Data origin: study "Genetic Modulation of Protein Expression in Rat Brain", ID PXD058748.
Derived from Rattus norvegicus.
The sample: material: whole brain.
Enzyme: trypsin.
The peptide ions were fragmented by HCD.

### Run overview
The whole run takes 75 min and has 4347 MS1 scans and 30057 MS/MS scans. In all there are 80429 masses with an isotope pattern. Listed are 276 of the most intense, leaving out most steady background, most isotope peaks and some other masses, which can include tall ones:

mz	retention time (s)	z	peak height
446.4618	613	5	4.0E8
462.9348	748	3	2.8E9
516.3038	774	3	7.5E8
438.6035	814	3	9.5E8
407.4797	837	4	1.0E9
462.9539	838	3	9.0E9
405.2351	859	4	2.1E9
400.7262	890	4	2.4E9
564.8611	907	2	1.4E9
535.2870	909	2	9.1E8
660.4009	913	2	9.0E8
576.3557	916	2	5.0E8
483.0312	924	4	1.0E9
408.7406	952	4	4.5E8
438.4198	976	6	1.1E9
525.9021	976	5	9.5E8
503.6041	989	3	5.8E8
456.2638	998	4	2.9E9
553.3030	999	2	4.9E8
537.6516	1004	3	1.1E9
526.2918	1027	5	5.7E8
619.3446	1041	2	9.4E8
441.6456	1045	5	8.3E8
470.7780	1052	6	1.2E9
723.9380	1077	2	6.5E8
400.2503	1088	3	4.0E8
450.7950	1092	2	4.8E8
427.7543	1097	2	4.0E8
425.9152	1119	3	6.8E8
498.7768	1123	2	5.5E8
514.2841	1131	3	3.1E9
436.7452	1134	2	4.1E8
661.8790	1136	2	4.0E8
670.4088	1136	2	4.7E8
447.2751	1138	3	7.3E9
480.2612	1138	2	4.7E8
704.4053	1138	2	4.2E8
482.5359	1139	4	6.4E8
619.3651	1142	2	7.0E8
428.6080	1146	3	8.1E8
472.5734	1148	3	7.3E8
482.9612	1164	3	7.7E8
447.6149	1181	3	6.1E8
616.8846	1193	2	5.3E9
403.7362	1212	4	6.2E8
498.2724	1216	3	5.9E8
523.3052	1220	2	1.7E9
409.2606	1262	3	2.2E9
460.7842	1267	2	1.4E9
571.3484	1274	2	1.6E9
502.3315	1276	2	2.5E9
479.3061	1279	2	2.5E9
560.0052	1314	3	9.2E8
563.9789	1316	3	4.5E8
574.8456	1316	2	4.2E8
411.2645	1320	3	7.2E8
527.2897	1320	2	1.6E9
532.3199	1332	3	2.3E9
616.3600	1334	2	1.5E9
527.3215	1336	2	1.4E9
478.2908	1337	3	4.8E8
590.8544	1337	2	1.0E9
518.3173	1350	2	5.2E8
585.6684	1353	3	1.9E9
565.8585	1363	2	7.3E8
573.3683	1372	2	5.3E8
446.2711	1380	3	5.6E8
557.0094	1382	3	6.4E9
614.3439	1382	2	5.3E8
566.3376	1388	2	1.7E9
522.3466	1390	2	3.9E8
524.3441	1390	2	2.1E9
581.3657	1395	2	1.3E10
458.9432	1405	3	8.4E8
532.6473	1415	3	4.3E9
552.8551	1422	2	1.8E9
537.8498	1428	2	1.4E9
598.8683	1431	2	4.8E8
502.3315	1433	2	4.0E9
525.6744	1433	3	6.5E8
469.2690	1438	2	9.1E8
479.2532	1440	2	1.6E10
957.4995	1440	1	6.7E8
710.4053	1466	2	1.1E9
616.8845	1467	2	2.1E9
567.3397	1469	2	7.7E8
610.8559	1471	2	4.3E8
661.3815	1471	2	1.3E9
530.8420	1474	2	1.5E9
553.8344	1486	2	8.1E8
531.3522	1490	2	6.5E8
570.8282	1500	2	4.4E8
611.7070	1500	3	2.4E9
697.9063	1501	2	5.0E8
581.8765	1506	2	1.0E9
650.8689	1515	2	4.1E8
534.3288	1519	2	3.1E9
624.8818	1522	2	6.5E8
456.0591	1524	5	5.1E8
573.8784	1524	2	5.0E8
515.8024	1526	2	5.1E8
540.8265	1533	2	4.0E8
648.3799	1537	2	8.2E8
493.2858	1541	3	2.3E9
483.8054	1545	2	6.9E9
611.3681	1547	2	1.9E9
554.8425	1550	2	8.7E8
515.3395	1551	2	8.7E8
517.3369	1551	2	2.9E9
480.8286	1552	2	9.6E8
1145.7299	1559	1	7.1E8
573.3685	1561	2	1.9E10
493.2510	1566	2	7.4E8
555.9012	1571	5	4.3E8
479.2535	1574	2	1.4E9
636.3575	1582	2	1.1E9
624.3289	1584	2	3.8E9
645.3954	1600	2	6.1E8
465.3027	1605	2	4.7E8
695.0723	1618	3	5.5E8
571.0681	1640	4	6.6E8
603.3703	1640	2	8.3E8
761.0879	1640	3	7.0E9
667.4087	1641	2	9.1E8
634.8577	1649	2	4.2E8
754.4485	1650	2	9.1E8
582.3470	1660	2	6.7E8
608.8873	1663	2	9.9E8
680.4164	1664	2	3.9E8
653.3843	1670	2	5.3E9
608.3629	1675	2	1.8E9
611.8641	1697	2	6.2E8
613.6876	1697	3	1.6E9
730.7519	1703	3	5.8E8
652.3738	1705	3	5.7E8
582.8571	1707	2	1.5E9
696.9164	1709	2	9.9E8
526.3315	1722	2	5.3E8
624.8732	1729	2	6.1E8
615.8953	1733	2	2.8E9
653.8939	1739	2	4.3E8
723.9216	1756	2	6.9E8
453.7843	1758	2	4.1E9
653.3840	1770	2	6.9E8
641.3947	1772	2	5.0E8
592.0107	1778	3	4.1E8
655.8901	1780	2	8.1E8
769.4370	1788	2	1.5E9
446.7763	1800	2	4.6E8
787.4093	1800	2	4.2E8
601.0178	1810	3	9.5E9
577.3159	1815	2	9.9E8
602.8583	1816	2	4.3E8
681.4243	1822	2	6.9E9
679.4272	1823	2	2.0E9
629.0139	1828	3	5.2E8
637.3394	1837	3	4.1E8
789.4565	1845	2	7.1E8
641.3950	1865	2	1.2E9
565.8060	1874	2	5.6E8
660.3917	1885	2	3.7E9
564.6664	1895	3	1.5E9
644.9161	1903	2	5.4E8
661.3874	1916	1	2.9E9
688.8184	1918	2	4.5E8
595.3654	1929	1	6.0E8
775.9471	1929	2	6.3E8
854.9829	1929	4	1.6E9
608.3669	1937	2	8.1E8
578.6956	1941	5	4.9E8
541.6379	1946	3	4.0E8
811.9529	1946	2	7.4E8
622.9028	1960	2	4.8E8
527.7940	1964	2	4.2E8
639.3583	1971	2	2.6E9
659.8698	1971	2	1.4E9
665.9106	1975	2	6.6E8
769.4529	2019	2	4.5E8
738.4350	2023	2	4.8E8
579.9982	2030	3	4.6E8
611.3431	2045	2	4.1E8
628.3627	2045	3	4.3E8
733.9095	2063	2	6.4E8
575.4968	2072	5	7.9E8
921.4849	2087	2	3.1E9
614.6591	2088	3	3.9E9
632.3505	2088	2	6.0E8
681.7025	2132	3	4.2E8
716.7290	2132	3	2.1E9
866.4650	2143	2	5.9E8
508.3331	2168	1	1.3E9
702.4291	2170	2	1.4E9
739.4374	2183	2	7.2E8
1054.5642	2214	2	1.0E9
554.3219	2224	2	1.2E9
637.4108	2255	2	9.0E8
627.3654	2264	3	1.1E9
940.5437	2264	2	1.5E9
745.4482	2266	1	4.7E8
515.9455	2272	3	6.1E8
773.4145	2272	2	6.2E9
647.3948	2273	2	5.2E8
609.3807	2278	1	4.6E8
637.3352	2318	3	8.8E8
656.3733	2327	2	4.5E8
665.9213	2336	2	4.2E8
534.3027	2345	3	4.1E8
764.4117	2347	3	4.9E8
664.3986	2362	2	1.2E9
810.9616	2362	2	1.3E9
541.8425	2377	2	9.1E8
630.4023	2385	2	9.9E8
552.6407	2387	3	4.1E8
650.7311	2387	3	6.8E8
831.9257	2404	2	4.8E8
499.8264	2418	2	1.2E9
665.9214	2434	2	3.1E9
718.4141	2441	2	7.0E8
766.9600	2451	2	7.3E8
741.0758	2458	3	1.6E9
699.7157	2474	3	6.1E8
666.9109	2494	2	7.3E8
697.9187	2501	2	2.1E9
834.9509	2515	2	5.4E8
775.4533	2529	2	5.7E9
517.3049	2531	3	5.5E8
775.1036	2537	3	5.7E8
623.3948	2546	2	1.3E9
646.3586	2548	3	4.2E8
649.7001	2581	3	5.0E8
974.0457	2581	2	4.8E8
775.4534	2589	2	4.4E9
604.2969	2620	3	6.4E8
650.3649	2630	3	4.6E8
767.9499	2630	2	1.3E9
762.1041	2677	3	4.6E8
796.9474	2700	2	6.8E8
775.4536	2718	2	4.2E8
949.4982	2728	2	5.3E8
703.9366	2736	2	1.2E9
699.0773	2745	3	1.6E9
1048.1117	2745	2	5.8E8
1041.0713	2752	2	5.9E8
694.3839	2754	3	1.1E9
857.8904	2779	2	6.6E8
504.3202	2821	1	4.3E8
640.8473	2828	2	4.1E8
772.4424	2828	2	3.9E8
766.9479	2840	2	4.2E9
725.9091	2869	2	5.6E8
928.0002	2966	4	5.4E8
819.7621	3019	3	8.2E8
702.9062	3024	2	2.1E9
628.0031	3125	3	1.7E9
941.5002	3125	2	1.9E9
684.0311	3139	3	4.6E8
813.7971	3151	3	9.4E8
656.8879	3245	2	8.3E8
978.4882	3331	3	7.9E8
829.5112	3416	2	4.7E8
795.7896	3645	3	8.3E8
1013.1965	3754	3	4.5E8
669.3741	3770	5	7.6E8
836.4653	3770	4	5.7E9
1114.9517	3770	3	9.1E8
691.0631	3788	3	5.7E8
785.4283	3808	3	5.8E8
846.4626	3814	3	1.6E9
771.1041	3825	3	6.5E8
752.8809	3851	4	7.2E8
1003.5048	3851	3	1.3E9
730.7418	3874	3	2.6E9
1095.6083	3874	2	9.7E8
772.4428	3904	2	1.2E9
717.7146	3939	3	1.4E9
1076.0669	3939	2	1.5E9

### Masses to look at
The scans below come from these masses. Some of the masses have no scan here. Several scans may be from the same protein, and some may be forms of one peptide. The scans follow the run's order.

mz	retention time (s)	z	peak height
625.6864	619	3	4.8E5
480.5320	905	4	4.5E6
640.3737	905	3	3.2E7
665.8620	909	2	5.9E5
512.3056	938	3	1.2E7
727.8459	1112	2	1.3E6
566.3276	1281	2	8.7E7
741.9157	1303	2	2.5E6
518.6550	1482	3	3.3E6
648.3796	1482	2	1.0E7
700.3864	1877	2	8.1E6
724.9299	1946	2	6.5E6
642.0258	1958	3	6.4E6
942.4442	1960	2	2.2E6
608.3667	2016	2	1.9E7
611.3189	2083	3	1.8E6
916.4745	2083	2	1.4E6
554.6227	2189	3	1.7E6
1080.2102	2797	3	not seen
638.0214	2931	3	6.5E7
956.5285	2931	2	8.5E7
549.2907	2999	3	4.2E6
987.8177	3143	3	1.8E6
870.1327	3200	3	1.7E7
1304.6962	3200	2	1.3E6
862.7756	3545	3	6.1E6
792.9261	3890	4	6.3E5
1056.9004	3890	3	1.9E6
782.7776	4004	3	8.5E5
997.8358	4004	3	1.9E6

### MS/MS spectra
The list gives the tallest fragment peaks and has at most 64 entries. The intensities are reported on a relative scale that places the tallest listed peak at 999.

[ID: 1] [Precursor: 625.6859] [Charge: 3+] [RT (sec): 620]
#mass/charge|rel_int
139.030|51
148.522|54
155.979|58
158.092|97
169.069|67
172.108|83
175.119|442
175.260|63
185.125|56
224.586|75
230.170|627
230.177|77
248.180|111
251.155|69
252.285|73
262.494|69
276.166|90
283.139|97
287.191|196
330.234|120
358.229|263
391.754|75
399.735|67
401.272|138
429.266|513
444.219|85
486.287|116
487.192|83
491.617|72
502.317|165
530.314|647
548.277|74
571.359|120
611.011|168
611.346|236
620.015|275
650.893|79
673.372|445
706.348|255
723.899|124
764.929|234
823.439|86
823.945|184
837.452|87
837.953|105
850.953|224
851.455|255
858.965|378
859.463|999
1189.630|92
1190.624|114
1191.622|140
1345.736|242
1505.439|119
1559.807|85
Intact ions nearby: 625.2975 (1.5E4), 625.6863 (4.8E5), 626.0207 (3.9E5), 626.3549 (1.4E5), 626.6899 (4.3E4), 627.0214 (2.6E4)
Fragment annotation: 175.119 y1, 276.166 y2, 548.277 y5, 706.348 y7, 1345.736 y11, 673.372 y11(2+), 723.899 y12(2+), 287.191 b1, 358.229 b2, 429.266 b3, 530.314 b4, 764.929 b12(2+), 158.092 y1-NH3, 444.219 y4-NH3, 330.234 a2, 401.272 a3, 502.317 a4, 620.015 precursor-NH3(3+), 283.139 int PGQ, 230.170 intact tag
Assignment: (tmt)-GAATPGQK(tmt)GTSNATR (99%)

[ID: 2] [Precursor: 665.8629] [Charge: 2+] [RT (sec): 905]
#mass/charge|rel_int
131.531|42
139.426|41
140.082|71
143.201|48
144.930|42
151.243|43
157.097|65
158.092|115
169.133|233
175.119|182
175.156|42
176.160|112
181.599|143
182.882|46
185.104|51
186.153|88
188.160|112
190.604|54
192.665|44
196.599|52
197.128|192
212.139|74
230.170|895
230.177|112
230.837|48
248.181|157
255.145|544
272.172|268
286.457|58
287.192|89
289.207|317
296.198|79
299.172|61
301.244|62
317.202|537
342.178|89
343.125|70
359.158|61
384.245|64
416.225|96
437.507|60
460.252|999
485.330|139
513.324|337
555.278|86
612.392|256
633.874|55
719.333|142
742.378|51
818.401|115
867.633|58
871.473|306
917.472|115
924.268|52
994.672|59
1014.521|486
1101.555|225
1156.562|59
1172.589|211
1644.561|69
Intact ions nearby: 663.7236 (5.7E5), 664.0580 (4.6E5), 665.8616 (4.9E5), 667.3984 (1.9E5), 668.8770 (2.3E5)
Fragment annotation: 175.119 y1, 272.172 y2, 460.252 y4, 719.333 y7, 818.401 y8, 917.472 y9, 1014.521 y10, 317.202 b1, 513.324 b3, 612.392 b4, 871.473 b7, 158.092 y1-NH3, 255.145 y2-NH3, 342.178 y3-NH3, 289.207 a1, 485.330 a3, 169.133 int PV-CO, 197.128 int PV, 296.198 int PVV, 359.158 int VSGD, 555.278 int PVVSGD, 230.170 intact tag
Assignment: (tmt)-SPVVSGDTSPR (99%)

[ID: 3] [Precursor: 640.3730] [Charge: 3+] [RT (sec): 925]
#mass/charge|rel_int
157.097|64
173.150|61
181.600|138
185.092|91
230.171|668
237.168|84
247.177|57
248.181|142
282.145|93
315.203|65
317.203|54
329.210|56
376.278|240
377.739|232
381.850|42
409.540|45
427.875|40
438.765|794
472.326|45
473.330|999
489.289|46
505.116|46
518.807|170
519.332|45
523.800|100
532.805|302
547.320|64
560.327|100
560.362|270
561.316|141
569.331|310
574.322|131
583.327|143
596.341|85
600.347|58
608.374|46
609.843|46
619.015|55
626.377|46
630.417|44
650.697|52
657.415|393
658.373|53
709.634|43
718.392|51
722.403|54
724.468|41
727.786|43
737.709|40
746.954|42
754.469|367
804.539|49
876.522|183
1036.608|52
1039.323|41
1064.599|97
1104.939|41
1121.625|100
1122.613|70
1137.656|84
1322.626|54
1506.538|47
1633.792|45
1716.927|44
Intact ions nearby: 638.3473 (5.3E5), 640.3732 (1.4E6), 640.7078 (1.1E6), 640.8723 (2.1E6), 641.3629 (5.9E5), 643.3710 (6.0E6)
Fragment annotation: 376.278 y1, 473.330 y2, 237.168 y2(2+), 560.362 y3, 657.415 y4, 329.210 y4(2+), 754.469 y5, 377.739 y5(2+), 317.203 b1, 876.522 b4, 438.765 b4(2+), 489.289 b5(2+), 1064.599 b6, 532.805 b6(2+), 583.327 b7(2+), 523.800 b6-H2O(2+), 574.322 b7-H2O(2+), 1036.608 a6, 157.097 int PS-CO, 185.092 int PS, 282.145 int PPS, 560.327 int K(tmt)SD, 230.171 intact tag
Assignment: (tmt)-SK(tmt)SDTSTPPSPK(tmt) (99%)

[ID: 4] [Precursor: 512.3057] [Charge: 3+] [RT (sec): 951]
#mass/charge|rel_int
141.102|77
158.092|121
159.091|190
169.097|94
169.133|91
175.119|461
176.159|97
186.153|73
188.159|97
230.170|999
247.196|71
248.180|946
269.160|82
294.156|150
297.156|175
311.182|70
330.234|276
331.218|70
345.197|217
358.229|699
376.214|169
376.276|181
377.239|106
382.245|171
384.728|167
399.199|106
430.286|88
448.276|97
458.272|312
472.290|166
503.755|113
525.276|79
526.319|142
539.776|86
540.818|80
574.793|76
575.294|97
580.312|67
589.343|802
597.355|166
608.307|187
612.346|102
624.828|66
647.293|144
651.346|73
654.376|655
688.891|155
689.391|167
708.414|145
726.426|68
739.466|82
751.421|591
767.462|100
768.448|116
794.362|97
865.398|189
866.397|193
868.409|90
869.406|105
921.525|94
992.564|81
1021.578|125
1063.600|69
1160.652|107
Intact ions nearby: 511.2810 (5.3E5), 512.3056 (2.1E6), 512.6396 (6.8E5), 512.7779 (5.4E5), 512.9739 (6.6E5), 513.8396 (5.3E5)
Fragment annotation: 175.119 y1, 458.272 y4, 768.448 y7, 384.728 y7(2+), 540.818 y11(2+), 589.343 y12(2+), 358.229 b1, 526.319 b3, 597.355 b4, 654.376 b5, 767.462 b6, 158.092 y1-NH3, 751.421 y7-NH3, 376.214 y7-NH3(2+), 992.564 y10-NH3, 1063.600 y11-NH3, 1160.652 y12-NH3, 330.234 a1, 739.466 a6, 141.102 int PA-CO, 169.097 int PA, 297.156 int PAAG, 311.182 int PGR, 230.170 intact tag
Assignment: (tmt)-QPAAGLPGRPVSR (99%)

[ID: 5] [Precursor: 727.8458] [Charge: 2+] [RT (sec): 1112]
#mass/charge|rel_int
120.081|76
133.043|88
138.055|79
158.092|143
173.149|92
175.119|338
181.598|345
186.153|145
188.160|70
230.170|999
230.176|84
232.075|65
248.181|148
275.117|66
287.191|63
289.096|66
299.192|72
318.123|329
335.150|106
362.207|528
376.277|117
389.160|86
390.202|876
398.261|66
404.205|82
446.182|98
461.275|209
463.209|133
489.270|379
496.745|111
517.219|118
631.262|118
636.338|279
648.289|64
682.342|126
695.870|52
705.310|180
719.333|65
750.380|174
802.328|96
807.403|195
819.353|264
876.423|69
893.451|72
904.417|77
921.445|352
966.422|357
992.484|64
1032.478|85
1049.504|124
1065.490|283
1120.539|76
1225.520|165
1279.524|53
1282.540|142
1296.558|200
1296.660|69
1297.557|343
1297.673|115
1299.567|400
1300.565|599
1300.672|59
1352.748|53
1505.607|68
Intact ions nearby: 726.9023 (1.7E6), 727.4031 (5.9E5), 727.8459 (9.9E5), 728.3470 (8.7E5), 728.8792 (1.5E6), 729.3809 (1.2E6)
Fragment annotation: 175.119 y1, 335.150 y2, 463.209 y4, 648.289 y6, 705.310 y7, 819.353 y8, 966.422 y9, 1065.490 y10, 390.202 b1, 489.270 b2, 636.338 b3, 750.380 b4, 807.403 b5, 921.445 b6, 992.484 b7, 1049.504 b8, 1120.539 b9, 158.092 y1-NH3, 318.123 y2-NH3, 389.160 y3-NH3, 446.182 y4-NH3, 517.219 y5-NH3, 631.262 y6-NH3, 802.328 y8-NH3, 904.417 b6-NH3, 1032.478 b8-NH3, 362.207 a1, 461.275 a2, 893.451 a6, 719.333 precursor-NH3(2+), 232.075 int AC(cam), 289.096 int GAC(cam), 120.081 imm F, 133.043 imm C(cam), 230.170 intact tag
Assignment: (tmt)-C(cam)VFNGNAGAC(cam)R (99%)

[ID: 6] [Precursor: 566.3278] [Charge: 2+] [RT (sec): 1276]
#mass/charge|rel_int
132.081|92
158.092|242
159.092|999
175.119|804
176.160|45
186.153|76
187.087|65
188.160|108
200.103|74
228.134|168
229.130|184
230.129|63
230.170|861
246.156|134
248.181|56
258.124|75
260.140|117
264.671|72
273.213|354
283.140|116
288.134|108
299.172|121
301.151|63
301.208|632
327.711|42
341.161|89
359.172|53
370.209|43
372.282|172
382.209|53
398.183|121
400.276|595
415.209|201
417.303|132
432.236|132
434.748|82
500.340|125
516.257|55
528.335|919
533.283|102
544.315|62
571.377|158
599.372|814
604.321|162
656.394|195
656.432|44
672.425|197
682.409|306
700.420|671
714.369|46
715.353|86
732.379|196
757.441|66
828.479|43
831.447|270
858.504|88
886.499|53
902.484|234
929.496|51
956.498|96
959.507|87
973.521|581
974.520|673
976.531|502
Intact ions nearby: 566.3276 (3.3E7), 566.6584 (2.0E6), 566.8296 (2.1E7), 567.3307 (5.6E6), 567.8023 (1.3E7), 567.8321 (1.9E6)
Fragment annotation: 175.119 y1, 246.156 y2, 432.236 y3, 533.283 y4, 604.321 y5, 732.379 y6, 831.447 y7, 301.208 b1, 400.276 b2, 528.335 b3, 599.372 b4, 700.420 b5, 886.499 b6, 158.092 y1-NH3, 229.130 y2-NH3, 415.209 y3-NH3, 516.257 y4-NH3, 714.369 y6-H2O, 715.353 y6-NH3, 682.409 b5-H2O, 273.213 a1, 372.282 a2, 500.340 a3, 571.377 a4, 672.425 a5, 858.504 a6, 200.103 int QA, 228.134 int VQ, 230.129 int WA-CO, 258.124 int WA, 260.140 int TW-CO, 283.140 int QAT-H2O, 288.134 int TW, 299.172 int VQA, 301.151 int QAT, 341.161 int ATW-H2O, 359.172 int ATW, 159.092 imm W, 230.170 intact tag
Assignment: (tmt)-AVQATWAR (99%)

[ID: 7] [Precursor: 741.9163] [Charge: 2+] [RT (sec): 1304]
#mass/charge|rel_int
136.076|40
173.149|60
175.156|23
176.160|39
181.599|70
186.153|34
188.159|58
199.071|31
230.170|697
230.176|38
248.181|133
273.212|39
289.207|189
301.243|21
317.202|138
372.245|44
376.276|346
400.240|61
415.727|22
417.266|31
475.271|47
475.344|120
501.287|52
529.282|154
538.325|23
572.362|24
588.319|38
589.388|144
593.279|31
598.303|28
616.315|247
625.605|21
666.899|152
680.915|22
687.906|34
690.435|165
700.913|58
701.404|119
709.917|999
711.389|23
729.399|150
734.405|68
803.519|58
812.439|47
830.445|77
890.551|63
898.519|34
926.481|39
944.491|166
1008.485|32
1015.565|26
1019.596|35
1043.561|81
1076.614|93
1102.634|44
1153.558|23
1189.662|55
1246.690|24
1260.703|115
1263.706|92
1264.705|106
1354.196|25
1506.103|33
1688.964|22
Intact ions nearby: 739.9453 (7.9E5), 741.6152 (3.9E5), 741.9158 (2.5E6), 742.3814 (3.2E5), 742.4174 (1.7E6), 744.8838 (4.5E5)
Fragment annotation: 376.276 y1, 475.344 y2, 589.388 y3, 690.435 y4, 803.519 y5, 890.551 y6, 1019.596 y7, 317.202 b1, 593.279 b3, 1008.485 b7, 572.362 y3-NH3, 1102.634 y8-CH4SO, 400.240 b2-CH4SO, 529.282 b3-CH4SO, 616.315 b4-CH4SO, 729.399 b5-CH4SO, 830.445 b6-CH4SO, 944.491 b7-CH4SO, 1043.561 b8-CH4SO, 289.207 a1, 709.917 precursor-CH4SO(2+), 230.170 intact tag
Assignment: (tmt)-SM(ox)ESITNVK(tmt) (99%)

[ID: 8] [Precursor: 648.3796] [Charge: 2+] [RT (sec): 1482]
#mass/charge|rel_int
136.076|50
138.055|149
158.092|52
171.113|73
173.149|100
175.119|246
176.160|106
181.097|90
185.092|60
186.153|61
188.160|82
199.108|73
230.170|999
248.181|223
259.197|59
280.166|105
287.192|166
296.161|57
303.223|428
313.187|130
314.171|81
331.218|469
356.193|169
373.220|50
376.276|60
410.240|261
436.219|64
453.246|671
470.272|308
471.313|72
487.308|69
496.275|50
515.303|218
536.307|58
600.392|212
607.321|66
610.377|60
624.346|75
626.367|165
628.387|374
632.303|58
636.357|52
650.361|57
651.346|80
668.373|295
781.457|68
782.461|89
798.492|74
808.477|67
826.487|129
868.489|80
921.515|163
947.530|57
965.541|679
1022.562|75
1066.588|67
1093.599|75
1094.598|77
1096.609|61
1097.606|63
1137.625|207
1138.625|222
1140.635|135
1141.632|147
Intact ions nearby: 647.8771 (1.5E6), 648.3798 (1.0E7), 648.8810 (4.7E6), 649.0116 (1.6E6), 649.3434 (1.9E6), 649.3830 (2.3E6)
Fragment annotation: 175.119 y1, 373.220 y3, 470.272 y4, 668.373 y6, 781.457 y7, 868.489 y8, 965.541 y9, 331.218 b1, 515.303 b3, 628.387 b4, 826.487 b6, 158.092 y1-NH3, 356.193 y3-NH3, 453.246 y4-NH3, 650.361 y6-H2O, 651.346 y6-NH3, 947.530 y9-H2O, 610.377 b4-H2O, 808.477 b6-H2O, 303.223 a1, 487.308 a3, 600.392 a4, 798.492 a6, 171.113 int PT-CO, 181.097 int PT-H2O, 185.092 int PS, 199.108 int PT, 296.161 int PTP, 496.275 int PSLPT, 230.170 intact tag
Assignment: (tmt)-TPSLPTPPTR (99%)

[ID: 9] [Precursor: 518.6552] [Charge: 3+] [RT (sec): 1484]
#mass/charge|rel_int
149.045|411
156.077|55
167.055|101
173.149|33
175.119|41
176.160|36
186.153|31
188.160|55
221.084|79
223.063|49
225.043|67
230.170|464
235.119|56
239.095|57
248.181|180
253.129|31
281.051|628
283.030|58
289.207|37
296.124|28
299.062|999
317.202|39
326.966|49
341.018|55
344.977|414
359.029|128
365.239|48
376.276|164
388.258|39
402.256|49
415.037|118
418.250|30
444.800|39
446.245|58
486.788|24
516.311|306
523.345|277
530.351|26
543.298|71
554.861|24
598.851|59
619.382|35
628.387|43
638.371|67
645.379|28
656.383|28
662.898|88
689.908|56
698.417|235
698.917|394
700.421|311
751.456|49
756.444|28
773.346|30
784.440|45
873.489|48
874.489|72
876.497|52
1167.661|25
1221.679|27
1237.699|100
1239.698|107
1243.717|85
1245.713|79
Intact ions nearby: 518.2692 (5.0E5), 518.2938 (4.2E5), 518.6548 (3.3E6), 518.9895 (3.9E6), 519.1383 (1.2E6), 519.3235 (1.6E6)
Fragment annotation: 376.276 y1, 523.345 y2, 638.371 y3, 751.456 y4, 554.861 y5(2+), 619.382 y6(2+), 317.202 b1, 446.245 b2, 402.256 b3(2+), 516.311 b5(2+), 289.207 a1, 418.250 a2, 230.170 intact tag
Assignment: (tmt)-SEK(tmt)LDFK(tmt) (99%)

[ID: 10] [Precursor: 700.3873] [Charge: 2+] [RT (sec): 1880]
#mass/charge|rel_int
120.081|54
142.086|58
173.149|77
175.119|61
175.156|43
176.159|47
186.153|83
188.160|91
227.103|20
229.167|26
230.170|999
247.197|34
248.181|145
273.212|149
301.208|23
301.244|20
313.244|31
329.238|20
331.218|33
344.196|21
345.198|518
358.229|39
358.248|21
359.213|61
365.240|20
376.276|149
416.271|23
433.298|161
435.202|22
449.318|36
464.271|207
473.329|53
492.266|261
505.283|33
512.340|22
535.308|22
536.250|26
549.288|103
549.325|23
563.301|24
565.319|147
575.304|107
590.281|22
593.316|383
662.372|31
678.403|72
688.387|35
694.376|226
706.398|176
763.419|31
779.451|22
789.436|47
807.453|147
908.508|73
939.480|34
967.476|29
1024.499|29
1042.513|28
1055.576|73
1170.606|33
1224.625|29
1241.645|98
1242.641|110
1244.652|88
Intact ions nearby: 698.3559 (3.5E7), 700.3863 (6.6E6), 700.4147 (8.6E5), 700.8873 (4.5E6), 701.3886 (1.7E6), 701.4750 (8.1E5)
Fragment annotation: 376.276 y1, 433.298 y2, 694.376 y4, 908.508 y6, 1055.576 y7, 345.198 b1, 492.266 b2, 593.316 b3, 706.398 b4, 807.453 b5, 967.476 b6, 1024.499 b7, 416.271 y2-NH3, 575.304 b3-H2O, 688.387 b4-H2O, 789.436 b5-H2O, 464.271 a2, 565.319 a3, 678.403 a4, 779.451 a5, 939.480 a6, 120.081 imm F, 230.170 intact tag
Assignment: (tmt)-DFTITC(cam)GK(tmt) (99%)

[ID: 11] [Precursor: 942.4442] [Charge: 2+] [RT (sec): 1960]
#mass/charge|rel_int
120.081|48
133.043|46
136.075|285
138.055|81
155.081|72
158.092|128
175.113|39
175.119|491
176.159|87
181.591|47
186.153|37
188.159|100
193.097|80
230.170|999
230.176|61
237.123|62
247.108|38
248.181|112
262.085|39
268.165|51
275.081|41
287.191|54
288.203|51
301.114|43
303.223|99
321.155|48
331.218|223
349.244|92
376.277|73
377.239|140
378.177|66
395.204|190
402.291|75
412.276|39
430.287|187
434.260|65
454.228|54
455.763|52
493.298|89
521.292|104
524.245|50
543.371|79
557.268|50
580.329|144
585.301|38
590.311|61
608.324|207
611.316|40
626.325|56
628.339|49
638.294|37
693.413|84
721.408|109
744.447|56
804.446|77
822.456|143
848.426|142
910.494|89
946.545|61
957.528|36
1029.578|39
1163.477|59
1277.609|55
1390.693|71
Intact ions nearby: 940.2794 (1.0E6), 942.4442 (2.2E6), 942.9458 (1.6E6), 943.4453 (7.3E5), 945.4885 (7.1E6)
Fragment annotation: 175.119 y1, 395.204 y3, 524.245 y4, 638.294 y5, 1163.477 y9, 377.239 b1, 434.260 b2, 521.292 b3, 608.324 b4, 721.408 b5, 822.456 b6, 158.092 y1-NH3, 321.155 y2-NH3, 378.177 y3-NH3, 590.311 b4-H2O, 804.446 b6-H2O, 349.244 a1, 493.298 a3, 580.329 a4, 693.413 a5, 301.114 int NEG, 120.081 imm F, 133.043 imm C(cam), 136.075 imm Y, 230.170 intact tag
Assignment: (tmt)-FGSSITYTC(cam)NEGYR (99%)

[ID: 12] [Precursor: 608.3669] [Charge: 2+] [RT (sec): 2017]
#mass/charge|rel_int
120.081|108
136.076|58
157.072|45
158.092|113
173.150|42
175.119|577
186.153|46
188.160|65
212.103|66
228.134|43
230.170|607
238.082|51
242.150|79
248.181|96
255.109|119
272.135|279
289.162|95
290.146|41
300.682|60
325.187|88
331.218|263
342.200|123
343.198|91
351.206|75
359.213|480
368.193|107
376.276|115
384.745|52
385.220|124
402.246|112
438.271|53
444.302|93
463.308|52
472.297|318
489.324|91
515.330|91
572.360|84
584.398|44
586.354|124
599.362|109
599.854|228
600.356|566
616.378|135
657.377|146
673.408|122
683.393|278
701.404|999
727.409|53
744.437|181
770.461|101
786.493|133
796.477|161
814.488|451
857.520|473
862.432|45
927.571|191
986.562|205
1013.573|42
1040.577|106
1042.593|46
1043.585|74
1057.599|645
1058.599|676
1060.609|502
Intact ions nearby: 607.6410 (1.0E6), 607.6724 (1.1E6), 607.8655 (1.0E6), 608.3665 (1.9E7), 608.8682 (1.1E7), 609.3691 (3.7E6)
Fragment annotation: 175.119 y1, 289.162 y2, 402.246 y3, 515.330 y4, 616.378 y5, 744.437 y6, 857.520 y7, 359.213 b1, 472.297 b2, 600.356 b3, 701.404 b4, 814.488 b5, 927.571 b6, 158.092 y1-NH3, 272.135 y2-NH3, 385.220 y3-NH3, 727.409 y6-NH3, 683.393 b4-H2O, 796.477 b5-H2O, 331.218 a1, 444.302 a2, 572.360 a3, 673.408 a4, 786.493 a5, 599.362 precursor-H2O(2+), 599.854 precursor-NH3(2+), 228.134 int LN, 242.150 int LQ, 325.187 int LQT-H2O, 343.198 int LQT, 230.170 intact tag
Assignment: (tmt)-ELQTILNR (99%)

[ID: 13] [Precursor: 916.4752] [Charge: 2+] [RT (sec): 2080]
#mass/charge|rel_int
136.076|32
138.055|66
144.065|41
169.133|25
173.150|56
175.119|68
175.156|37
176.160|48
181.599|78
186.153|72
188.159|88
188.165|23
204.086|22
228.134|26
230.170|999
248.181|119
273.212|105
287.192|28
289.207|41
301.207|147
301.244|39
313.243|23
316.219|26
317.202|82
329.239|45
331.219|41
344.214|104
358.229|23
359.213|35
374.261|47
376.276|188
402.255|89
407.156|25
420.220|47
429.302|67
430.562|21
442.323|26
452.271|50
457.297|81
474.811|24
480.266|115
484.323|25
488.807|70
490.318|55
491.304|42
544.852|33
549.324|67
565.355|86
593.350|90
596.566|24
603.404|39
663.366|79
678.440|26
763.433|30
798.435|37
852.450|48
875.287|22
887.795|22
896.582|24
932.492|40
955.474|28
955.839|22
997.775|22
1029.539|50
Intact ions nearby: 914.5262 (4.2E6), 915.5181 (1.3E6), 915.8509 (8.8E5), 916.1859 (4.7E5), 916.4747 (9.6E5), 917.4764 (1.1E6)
Fragment annotation: 376.276 y1, 490.318 y2, 603.404 y3, 763.433 y4, 301.207 b1, 402.255 b2, 549.324 b3, 663.366 b4, 955.474 b6, 273.212 a1, 374.261 a2, 407.156 int NYE, 136.076 imm Y, 230.170 intact tag
Assignment: (tmt)-ATFNYENC(cam)LNK(tmt) (99%)

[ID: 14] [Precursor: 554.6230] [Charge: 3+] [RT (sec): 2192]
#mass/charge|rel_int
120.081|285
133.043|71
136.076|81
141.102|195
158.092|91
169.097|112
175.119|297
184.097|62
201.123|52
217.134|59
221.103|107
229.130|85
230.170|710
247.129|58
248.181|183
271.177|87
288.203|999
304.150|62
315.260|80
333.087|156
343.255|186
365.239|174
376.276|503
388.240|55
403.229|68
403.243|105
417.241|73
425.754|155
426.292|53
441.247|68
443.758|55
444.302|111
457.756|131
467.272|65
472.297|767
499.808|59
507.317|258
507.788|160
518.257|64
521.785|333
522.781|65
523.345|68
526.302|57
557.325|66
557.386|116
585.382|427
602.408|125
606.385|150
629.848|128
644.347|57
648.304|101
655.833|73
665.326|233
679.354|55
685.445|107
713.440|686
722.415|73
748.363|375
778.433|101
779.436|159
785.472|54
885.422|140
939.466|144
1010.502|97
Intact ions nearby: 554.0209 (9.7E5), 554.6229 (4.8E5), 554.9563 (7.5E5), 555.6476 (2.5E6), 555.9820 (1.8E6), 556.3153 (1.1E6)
Fragment annotation: 175.119 y1, 288.203 y2, 403.229 y3, 518.257 y4, 665.326 y5, 343.255 b1, 472.297 b2, 585.382 b3, 713.440 b4, 425.754 b5(2+), 158.092 y1-NH3, 271.177 y2-NH3, 648.304 y5-NH3, 748.363 y6-CH4SO, 885.422 y7-CH4SO, 417.241 b5-NH3(2+), 315.260 a1, 444.302 a2, 557.386 a3, 685.445 a4, 120.081 imm F, 230.170 intact tag
Assignment: (tmt)-LEIQHM(ox)FDDLR (99%)

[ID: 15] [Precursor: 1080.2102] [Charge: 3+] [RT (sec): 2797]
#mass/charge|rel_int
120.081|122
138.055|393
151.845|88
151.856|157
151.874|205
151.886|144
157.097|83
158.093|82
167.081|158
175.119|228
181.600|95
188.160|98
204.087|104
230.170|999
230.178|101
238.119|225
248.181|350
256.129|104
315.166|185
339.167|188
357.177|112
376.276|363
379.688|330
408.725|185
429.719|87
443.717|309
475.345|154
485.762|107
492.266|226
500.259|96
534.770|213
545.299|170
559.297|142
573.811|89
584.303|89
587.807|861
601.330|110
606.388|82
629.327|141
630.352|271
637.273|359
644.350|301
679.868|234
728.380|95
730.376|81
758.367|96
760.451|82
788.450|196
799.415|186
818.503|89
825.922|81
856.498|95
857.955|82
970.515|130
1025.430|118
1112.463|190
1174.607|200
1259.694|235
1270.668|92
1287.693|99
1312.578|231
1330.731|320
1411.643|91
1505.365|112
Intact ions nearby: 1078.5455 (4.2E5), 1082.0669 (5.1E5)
Fragment annotation: 175.119 y1, 637.273 y5, 1025.430 y9, 1112.463 y10, 1312.578 y12, 1411.643 y13, 644.350 b3, 408.725 b5(2+), 970.515 b7, 485.762 b7(2+), 559.297 b8(2+), 1174.607 b9, 587.807 b9(2+), 1287.693 b10, 679.868 b11(2+), 857.955 b15(2+), 158.093 y1-NH3, 799.415 b5-NH3, 1270.668 b10-NH3, 1259.694 a10, 238.119 int APS-H2O, 256.129 int APS, 357.177 int PSAT, 120.081 imm F, 230.170 intact tag
Assignment: (tmt)-REETAPGFGLAPSATLVSLSSVSDC(cam)NSTR (99%)

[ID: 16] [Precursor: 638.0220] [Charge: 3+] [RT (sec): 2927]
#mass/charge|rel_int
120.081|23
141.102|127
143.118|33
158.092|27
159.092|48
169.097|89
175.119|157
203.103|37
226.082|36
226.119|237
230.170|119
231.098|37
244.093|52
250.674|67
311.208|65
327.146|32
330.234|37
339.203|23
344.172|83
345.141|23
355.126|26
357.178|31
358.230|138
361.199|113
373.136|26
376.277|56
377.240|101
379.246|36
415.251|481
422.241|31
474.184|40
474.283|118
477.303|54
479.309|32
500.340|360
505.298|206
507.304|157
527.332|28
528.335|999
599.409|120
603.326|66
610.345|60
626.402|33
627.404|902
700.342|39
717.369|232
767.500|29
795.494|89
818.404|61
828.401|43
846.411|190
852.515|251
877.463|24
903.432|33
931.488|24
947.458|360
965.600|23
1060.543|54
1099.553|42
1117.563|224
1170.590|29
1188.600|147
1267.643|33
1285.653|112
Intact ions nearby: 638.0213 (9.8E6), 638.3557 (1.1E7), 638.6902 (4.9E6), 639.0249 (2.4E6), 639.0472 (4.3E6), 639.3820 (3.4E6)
Fragment annotation: 175.119 y1, 361.199 y2, 474.283 y3, 603.326 y4, 717.369 y5, 846.411 y6, 947.458 y7, 1060.543 y8, 1117.563 y9, 1188.600 y10, 1285.653 y11, 358.230 b1, 415.251 b2, 528.335 b3, 627.404 b4, 795.494 b6, 852.515 b7, 965.600 b8, 158.092 y1-NH3, 344.172 y2-NH3, 700.342 y5-NH3, 828.401 y6-H2O, 1099.553 y9-H2O, 1170.590 y10-H2O, 1267.643 y11-H2O, 330.234 a1, 500.340 a3, 599.409 a4, 767.500 a6, 141.102 int PA-CO, 169.097 int PA, 203.103 int TE-CO, 226.082 int EN-H2O, 226.119 int PAG, 231.098 int TE, 244.093 int EN, 339.203 int PAGL, 345.141 int TEN, 355.126 int ENE-H2O, 357.178 int NEL, 373.136 int ENE, 474.184 int TENE, 159.092 imm W, 230.170 intact tag
Assignment: (tmt)-QGIVPAGLTENELWR (99%)

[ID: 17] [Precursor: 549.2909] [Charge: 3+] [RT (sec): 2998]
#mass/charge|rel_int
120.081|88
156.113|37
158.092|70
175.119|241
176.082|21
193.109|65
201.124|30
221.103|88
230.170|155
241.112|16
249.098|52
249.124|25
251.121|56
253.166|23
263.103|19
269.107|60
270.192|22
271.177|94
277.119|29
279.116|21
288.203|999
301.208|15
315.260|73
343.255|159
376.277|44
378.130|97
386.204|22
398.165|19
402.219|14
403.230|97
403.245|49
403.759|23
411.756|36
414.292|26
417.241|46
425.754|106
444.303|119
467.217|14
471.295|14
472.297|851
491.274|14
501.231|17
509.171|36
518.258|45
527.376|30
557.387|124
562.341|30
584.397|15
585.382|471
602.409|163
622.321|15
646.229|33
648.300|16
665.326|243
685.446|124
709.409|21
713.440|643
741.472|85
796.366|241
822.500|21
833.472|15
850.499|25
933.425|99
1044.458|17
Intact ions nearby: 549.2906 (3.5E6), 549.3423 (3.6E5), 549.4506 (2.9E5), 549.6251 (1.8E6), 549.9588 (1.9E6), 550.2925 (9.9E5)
Relative to scan 14, the neutral mass is about 16.00 Da lighter. The peaks in common include that scan's b3, b4, b5(2+), y1, y2, y3, y4 and y5.
Fragment annotation: 175.119 y1, 288.203 y2, 403.230 y3, 518.258 y4, 665.326 y5, 796.366 y6, 933.425 y7, 467.217 y7(2+), 343.255 b1, 472.297 b2, 585.382 b3, 713.440 b4, 850.499 b5, 425.754 b5(2+), 491.274 b6(2+), 622.321 b8(2+), 158.092 y1-NH3, 270.192 y2-H2O, 271.177 y2-NH3, 386.204 y3-NH3, 501.231 y4-NH3, 251.121 y4-NH3(2+), 648.300 y5-NH3, 1044.458 y8-NH3, 833.472 b5-NH3, 417.241 b5-NH3(2+), 315.260 a1, 444.303 a2, 557.387 a3, 685.446 a4, 822.500 a5, 241.112 int HM-CO, 263.103 int FD, 269.107 int HM, 279.116 int MF, 378.130 int FDD, 509.171 int MFDD, 120.081 imm F, 230.170 intact tag
Assignment: (tmt)-LEIQHMFDDLR (99%)

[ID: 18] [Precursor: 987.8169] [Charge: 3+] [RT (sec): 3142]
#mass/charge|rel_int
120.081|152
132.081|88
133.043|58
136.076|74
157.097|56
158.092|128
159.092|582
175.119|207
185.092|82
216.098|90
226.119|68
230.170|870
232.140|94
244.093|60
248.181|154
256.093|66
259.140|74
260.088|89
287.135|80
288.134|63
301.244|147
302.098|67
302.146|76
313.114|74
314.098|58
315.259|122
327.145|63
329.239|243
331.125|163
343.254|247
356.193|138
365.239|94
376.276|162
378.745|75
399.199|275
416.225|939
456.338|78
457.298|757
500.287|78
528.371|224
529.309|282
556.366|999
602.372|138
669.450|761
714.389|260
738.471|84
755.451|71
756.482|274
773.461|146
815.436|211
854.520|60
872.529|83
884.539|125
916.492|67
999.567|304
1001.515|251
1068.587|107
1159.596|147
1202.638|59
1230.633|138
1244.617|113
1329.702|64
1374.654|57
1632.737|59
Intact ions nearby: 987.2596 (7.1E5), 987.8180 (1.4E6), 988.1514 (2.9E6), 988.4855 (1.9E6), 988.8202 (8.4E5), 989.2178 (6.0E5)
Fragment annotation: 175.119 y1, 232.140 y2, 416.225 y4, 529.309 y5, 714.389 y7, 815.436 y8, 1001.515 y9, 1244.617 y11, 1632.737 y15, 329.239 b1, 457.298 b2, 556.366 b3, 669.450 b4, 756.482 b5, 884.539 b6, 999.567 b7, 1159.596 b8, 1230.633 b9, 1329.702 b10, 158.092 y1-NH3, 302.146 y3-NH3, 399.199 y4-NH3, 738.471 b5-H2O, 301.244 a1, 528.371 a3, 1202.638 a9, 157.097 int PS-CO, 185.092 int PS, 216.098 int SQ, 244.093 int QD, 260.088 int SGD, 287.135 int TGQ, 288.134 int WT, 302.098 int GDE, 313.114 int SQD-H2O, 331.125 int SQD, 133.043 imm C(cam), 159.092 imm W, 230.170 intact tag
Assignment: (tmt)-VQVLSQDC(cam)AVSGDEGWWTGQLPSGR (99%)

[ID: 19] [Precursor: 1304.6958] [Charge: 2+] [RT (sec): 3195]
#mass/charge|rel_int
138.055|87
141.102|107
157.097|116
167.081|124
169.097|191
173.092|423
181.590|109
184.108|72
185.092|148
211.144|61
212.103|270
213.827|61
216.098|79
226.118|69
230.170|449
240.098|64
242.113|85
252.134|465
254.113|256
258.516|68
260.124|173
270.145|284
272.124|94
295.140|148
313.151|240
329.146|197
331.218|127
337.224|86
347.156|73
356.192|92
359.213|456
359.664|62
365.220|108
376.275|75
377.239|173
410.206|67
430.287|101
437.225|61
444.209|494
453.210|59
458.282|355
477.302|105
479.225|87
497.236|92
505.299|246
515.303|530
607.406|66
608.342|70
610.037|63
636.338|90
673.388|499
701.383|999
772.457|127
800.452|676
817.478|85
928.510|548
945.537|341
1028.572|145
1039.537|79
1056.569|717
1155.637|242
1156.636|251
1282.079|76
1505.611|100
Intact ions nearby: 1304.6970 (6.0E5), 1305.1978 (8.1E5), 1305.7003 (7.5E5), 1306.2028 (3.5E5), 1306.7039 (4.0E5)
Fragment annotation: 173.092 y2, 260.124 y3, 347.156 y4, 444.209 y5, 359.213 b1, 458.282 b2, 515.303 b3, 701.383 b4, 800.452 b5, 928.510 b6, 1056.569 b7, 1155.637 b8, 242.113 y3-H2O, 329.146 y4-H2O, 1039.537 b7-NH3, 331.218 a1, 430.287 a2, 673.388 a4, 772.457 a5, 1028.572 a7, 141.102 int PA-CO, 157.097 int VG, 167.081 int PS-H2O, 169.097 int PA, 184.108 int PN-CO, 185.092 int PS, 211.144 int LP, 212.103 int PN, 216.098 int NT, 252.134 int PAT-H2O, 254.113 int PSS-H2O, 270.145 int PAT, 272.124 int PSS, 295.140 int PNT-H2O, 313.151 int PNT, 356.192 int VQQ, 230.170 intact tag, 1156.636 b8 isotope
Assignment: (tmt)-EVGWVQQVPNTTTLPATLPSSGP (99%)

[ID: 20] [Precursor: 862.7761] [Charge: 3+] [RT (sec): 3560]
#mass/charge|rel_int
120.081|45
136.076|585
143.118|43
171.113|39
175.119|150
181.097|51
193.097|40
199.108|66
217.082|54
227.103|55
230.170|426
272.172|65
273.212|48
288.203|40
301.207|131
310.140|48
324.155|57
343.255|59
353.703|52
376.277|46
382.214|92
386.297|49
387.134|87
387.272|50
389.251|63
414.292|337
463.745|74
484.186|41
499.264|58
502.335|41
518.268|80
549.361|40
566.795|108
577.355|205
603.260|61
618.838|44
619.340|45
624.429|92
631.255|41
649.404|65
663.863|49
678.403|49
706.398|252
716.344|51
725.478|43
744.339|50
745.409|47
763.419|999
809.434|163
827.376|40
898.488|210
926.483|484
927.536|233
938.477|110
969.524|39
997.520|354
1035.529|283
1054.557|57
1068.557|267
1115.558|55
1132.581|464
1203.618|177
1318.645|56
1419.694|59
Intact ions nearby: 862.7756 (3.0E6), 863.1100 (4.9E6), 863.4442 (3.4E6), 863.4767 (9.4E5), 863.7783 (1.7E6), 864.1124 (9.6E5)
Fragment annotation: 175.119 y1, 288.203 y2, 389.251 y3, 502.335 y4, 649.404 y5, 809.434 y6, 938.477 y7, 1035.529 y8, 518.268 y8(2+), 1132.581 y9, 566.795 y9(2+), 1203.618 y10, 1318.645 y11, 1419.694 y12, 301.207 b1, 414.292 b2, 577.355 b3, 706.398 b4, 763.419 b5, 926.483 b6, 997.520 b7, 1068.557 b8, 1115.558 y9-NH3, 745.409 b5-H2O, 273.212 a1, 386.297 a2, 549.361 a3, 678.403 a4, 898.488 a6, 969.524 a7, 143.118 int AV-CO, 171.113 int AV, 199.108 int PE-CO, 217.082 int TD, 227.103 int PE, 324.155 int PPE, 387.134 int PEC(cam), 484.186 int PPEC(cam), 631.255 int PPEC(cam)F, 744.339 int PPEC(cam)FL, 120.081 imm F, 136.076 imm Y, 230.170 intact tag
Assignment: (tmt)-ALYEGYAAVTDAPPEC(cam)FLTLR (99%)

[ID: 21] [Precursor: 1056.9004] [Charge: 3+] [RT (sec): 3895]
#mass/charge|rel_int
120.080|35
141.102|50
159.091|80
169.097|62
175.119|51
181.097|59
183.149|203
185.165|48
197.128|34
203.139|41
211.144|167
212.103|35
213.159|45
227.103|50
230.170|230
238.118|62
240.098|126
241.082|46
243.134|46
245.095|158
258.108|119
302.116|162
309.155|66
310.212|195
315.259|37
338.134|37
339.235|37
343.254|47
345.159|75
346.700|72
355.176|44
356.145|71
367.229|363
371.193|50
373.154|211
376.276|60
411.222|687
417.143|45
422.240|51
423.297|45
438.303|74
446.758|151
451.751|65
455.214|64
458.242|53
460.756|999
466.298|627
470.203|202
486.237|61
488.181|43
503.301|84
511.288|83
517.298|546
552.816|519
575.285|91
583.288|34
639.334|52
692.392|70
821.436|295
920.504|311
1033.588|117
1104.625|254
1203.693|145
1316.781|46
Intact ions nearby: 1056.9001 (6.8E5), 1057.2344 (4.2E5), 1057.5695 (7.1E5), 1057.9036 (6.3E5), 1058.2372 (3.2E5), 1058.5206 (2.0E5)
Fragment annotation: 203.139 y2, 575.285 y6, 367.229 b1, 466.298 b2, 692.392 b4, 346.700 b4(2+), 821.436 b5, 411.222 b5(2+), 920.504 b6, 460.756 b6(2+), 1033.588 b7, 517.298 b7(2+), 1104.625 b8, 552.816 b8(2+), 1203.693 b9, 1316.781 b10, 511.288 y6-CH4SO, 451.751 b6-H2O(2+), 339.235 a1, 438.303 a2, 141.102 int PA-CO, 169.097 int PA, 183.149 int PI-CO, 185.165 int VL-CO, 197.128 int VP, 211.144 int PI, 213.159 int VL, 227.103 int PE, 240.098 int EQ-H2O, 243.134 int LE, 245.095 int PM(ox), 258.108 int EQ, 302.116 int PM(ox)G, 310.212 int PIV, 338.134 int PEE-H2O, 355.176 int PAW, 356.145 int PEE, 371.193 int LEQ, 373.154 int PM(ox)GA, 417.143 int DPM(ox)G, 423.297 int PIVL, 455.214 int VPEE, 470.203 int PAWD, 486.237 int PM(ox)GAL, 639.334 int PEEVLA, 159.091 imm W, 230.170 intact tag
Assignment: (tmt)-HVPEEVLAVLEQEPIVLPAWDPM(ox)GALA (90%)

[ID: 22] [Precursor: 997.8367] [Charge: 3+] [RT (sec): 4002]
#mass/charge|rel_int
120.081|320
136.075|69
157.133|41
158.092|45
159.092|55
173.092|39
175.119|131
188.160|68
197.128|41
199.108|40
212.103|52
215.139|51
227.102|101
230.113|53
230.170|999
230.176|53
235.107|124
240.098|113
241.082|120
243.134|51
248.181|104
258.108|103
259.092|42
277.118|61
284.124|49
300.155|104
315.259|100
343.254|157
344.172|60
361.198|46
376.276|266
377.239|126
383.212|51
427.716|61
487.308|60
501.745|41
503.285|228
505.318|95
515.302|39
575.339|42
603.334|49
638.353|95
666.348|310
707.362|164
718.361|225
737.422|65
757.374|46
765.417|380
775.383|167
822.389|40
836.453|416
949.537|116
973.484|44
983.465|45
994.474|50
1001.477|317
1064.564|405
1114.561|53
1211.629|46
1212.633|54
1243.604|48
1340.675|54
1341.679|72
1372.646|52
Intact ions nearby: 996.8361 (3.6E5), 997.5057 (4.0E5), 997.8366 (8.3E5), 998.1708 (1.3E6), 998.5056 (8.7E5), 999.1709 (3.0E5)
Fragment annotation: 175.119 y1, 361.198 y2, 707.362 y5, 822.389 y6, 994.474 y8, 377.239 b1, 603.334 b3, 718.361 b4, 775.383 b5, 1001.477 b7, 1114.561 b8, 1243.604 b9, 1372.646 b10, 158.092 y1-NH3, 344.172 y2-NH3, 757.374 b5-H2O, 983.465 b7-H2O, 575.339 a3, 973.484 a7, 258.108 int ADA, 284.124 int GPE, 120.081 imm F, 159.092 imm W, 230.170 intact tag
Assignment: (tmt)-FPEDGPELEEVLTQLATADAQFWR (99%)

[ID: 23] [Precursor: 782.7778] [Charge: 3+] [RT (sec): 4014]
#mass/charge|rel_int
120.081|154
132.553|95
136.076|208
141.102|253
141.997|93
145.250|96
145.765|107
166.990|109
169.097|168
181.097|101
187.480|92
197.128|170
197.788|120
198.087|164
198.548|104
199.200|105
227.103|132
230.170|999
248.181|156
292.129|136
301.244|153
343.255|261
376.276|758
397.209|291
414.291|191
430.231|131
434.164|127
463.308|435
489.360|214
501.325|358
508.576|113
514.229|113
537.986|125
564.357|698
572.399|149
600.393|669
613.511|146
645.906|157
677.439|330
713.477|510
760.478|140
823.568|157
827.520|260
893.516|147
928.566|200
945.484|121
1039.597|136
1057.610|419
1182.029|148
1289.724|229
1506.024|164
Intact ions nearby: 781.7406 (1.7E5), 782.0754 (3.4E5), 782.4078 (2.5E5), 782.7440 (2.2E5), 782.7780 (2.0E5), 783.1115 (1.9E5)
Fragment annotation: 376.276 y1, 463.308 y2, 564.357 y3, 677.439 y4, 893.516 y6, 1289.724 y10, 343.255 b1, 414.291 b2, 501.325 b3, 600.393 b4, 713.477 b5, 827.520 b6, 928.566 b7, 1057.610 b8, 1039.597 b8-H2O, 572.399 a4, 141.102 int PA-CO, 169.097 int PA, 227.103 int EP, 397.209 int PALD, 230.170 intact tag
Assignment: (tmt)-LASVLNTEPALDSELTSK(tmt) (99%)

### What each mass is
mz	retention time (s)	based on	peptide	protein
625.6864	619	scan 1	(tmt)-GAATPGQK(tmt)GTSNATR	Mapt
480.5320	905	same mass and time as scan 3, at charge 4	(tmt)-SK(tmt)SDTSTPPSPK(tmt)	Canx
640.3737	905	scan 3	(tmt)-SK(tmt)SDTSTPPSPK(tmt)	Canx
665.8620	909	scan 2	(tmt)-SPVVSGDTSPR	Mapt
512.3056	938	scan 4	(tmt)-QPAAGLPGRPVSR	Mapt
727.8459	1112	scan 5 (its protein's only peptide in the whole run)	(tmt)-C(cam)VFNGNAGAC(cam)R	Syngr3 (rests on one peptide)
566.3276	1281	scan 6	(tmt)-AVQATWAR	Cygb
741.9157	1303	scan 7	(tmt)-SM(ox)ESITNVK(tmt)	Zfyve9
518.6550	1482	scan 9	(tmt)-SEK(tmt)LDFK(tmt)	Mapt
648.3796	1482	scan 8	(tmt)-TPSLPTPPTR	Mapt
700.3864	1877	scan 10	(tmt)-DFTITC(cam)GK(tmt)	Zfyve9
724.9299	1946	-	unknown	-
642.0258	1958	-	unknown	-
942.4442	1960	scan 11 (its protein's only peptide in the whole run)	(tmt)-FGSSITYTC(cam)NEGYR	Cr1l (rests on one peptide)
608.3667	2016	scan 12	(tmt)-ELQTILNR	Capn1
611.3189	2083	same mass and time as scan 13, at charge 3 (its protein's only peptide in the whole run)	(tmt)-ATFNYENC(cam)LNK(tmt)	Slc6a20 (rests on one peptide)
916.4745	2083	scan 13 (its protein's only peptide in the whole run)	(tmt)-ATFNYENC(cam)LNK(tmt)	Slc6a20 (rests on one peptide)
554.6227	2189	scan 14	(tmt)-LEIQHM(ox)FDDLR	Map3k10
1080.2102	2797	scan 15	(tmt)-REETAPGFGLAPSATLVSLSSVSDC(cam)NSTR	Map3k10
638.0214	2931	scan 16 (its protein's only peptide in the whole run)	(tmt)-QGIVPAGLTENELWR	Sfxn1 (rests on one peptide)
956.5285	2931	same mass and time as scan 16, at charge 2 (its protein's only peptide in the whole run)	(tmt)-QGIVPAGLTENELWR	Sfxn1 (rests on one peptide)
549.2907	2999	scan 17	(tmt)-LEIQHMFDDLR	Map3k10
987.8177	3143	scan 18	(tmt)-VQVLSQDC(cam)AVSGDEGWWTGQLPSGR	Map3k10
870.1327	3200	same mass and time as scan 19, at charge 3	(tmt)-EVGWVQQVPNTTTLPATLPSSGP	Cygb
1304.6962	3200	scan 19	(tmt)-EVGWVQQVPNTTTLPATLPSSGP	Cygb
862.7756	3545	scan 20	(tmt)-ALYEGYAAVTDAPPEC(cam)FLTLR	Dpp3
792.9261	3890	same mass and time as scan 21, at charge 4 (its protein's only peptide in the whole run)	(tmt)-HVPEEVLAVLEQEPIVLPAWDPM(ox)GALA	Blmh (rests on one peptide)
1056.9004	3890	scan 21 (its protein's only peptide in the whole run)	(tmt)-HVPEEVLAVLEQEPIVLPAWDPM(ox)GALA	Blmh (rests on one peptide)
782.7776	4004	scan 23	(tmt)-LASVLNTEPALDSELTSK(tmt)	Dpp3
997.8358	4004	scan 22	(tmt)-FPEDGPELEEVLTQLATADAQFWR	Dpp3

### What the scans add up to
- Scans 1, 2, 4, 8 and 9: 5 peptides of Microtubule-associated protein tau (Mapt, P19332). These scans cover residues 350-362, 467-481, 523-532, 652-658 and 707-717 of its 752 residues.
- Scans 6 and 19: 2 peptides of Cytoglobin (Cygb, Q921A4). These scans cover residues 26-33 and 168-190 of its 190 residues.
- Scans 7 and 10: 2 peptides of Zinc finger FYVE domain-containing protein (Zfyve9, A6JYW0). These scans cover residues 1220-1227 and 1260-1268 of its 1398 residues.
- Scans 14, 15, 17 and 18: 3 peptides of Mitogen-activated protein kinase kinase kinase 10 (Map3k10, D3ZG83). These scans cover residues 43-67, 382-392 and 723-751 of its 940 residues.
- Scans 20, 22 and 23: 3 peptides of Dipeptidyl peptidase 3 (Dpp3, O55096). These scans cover residues 216-233, 639-659 and 704-727 of its 738 residues.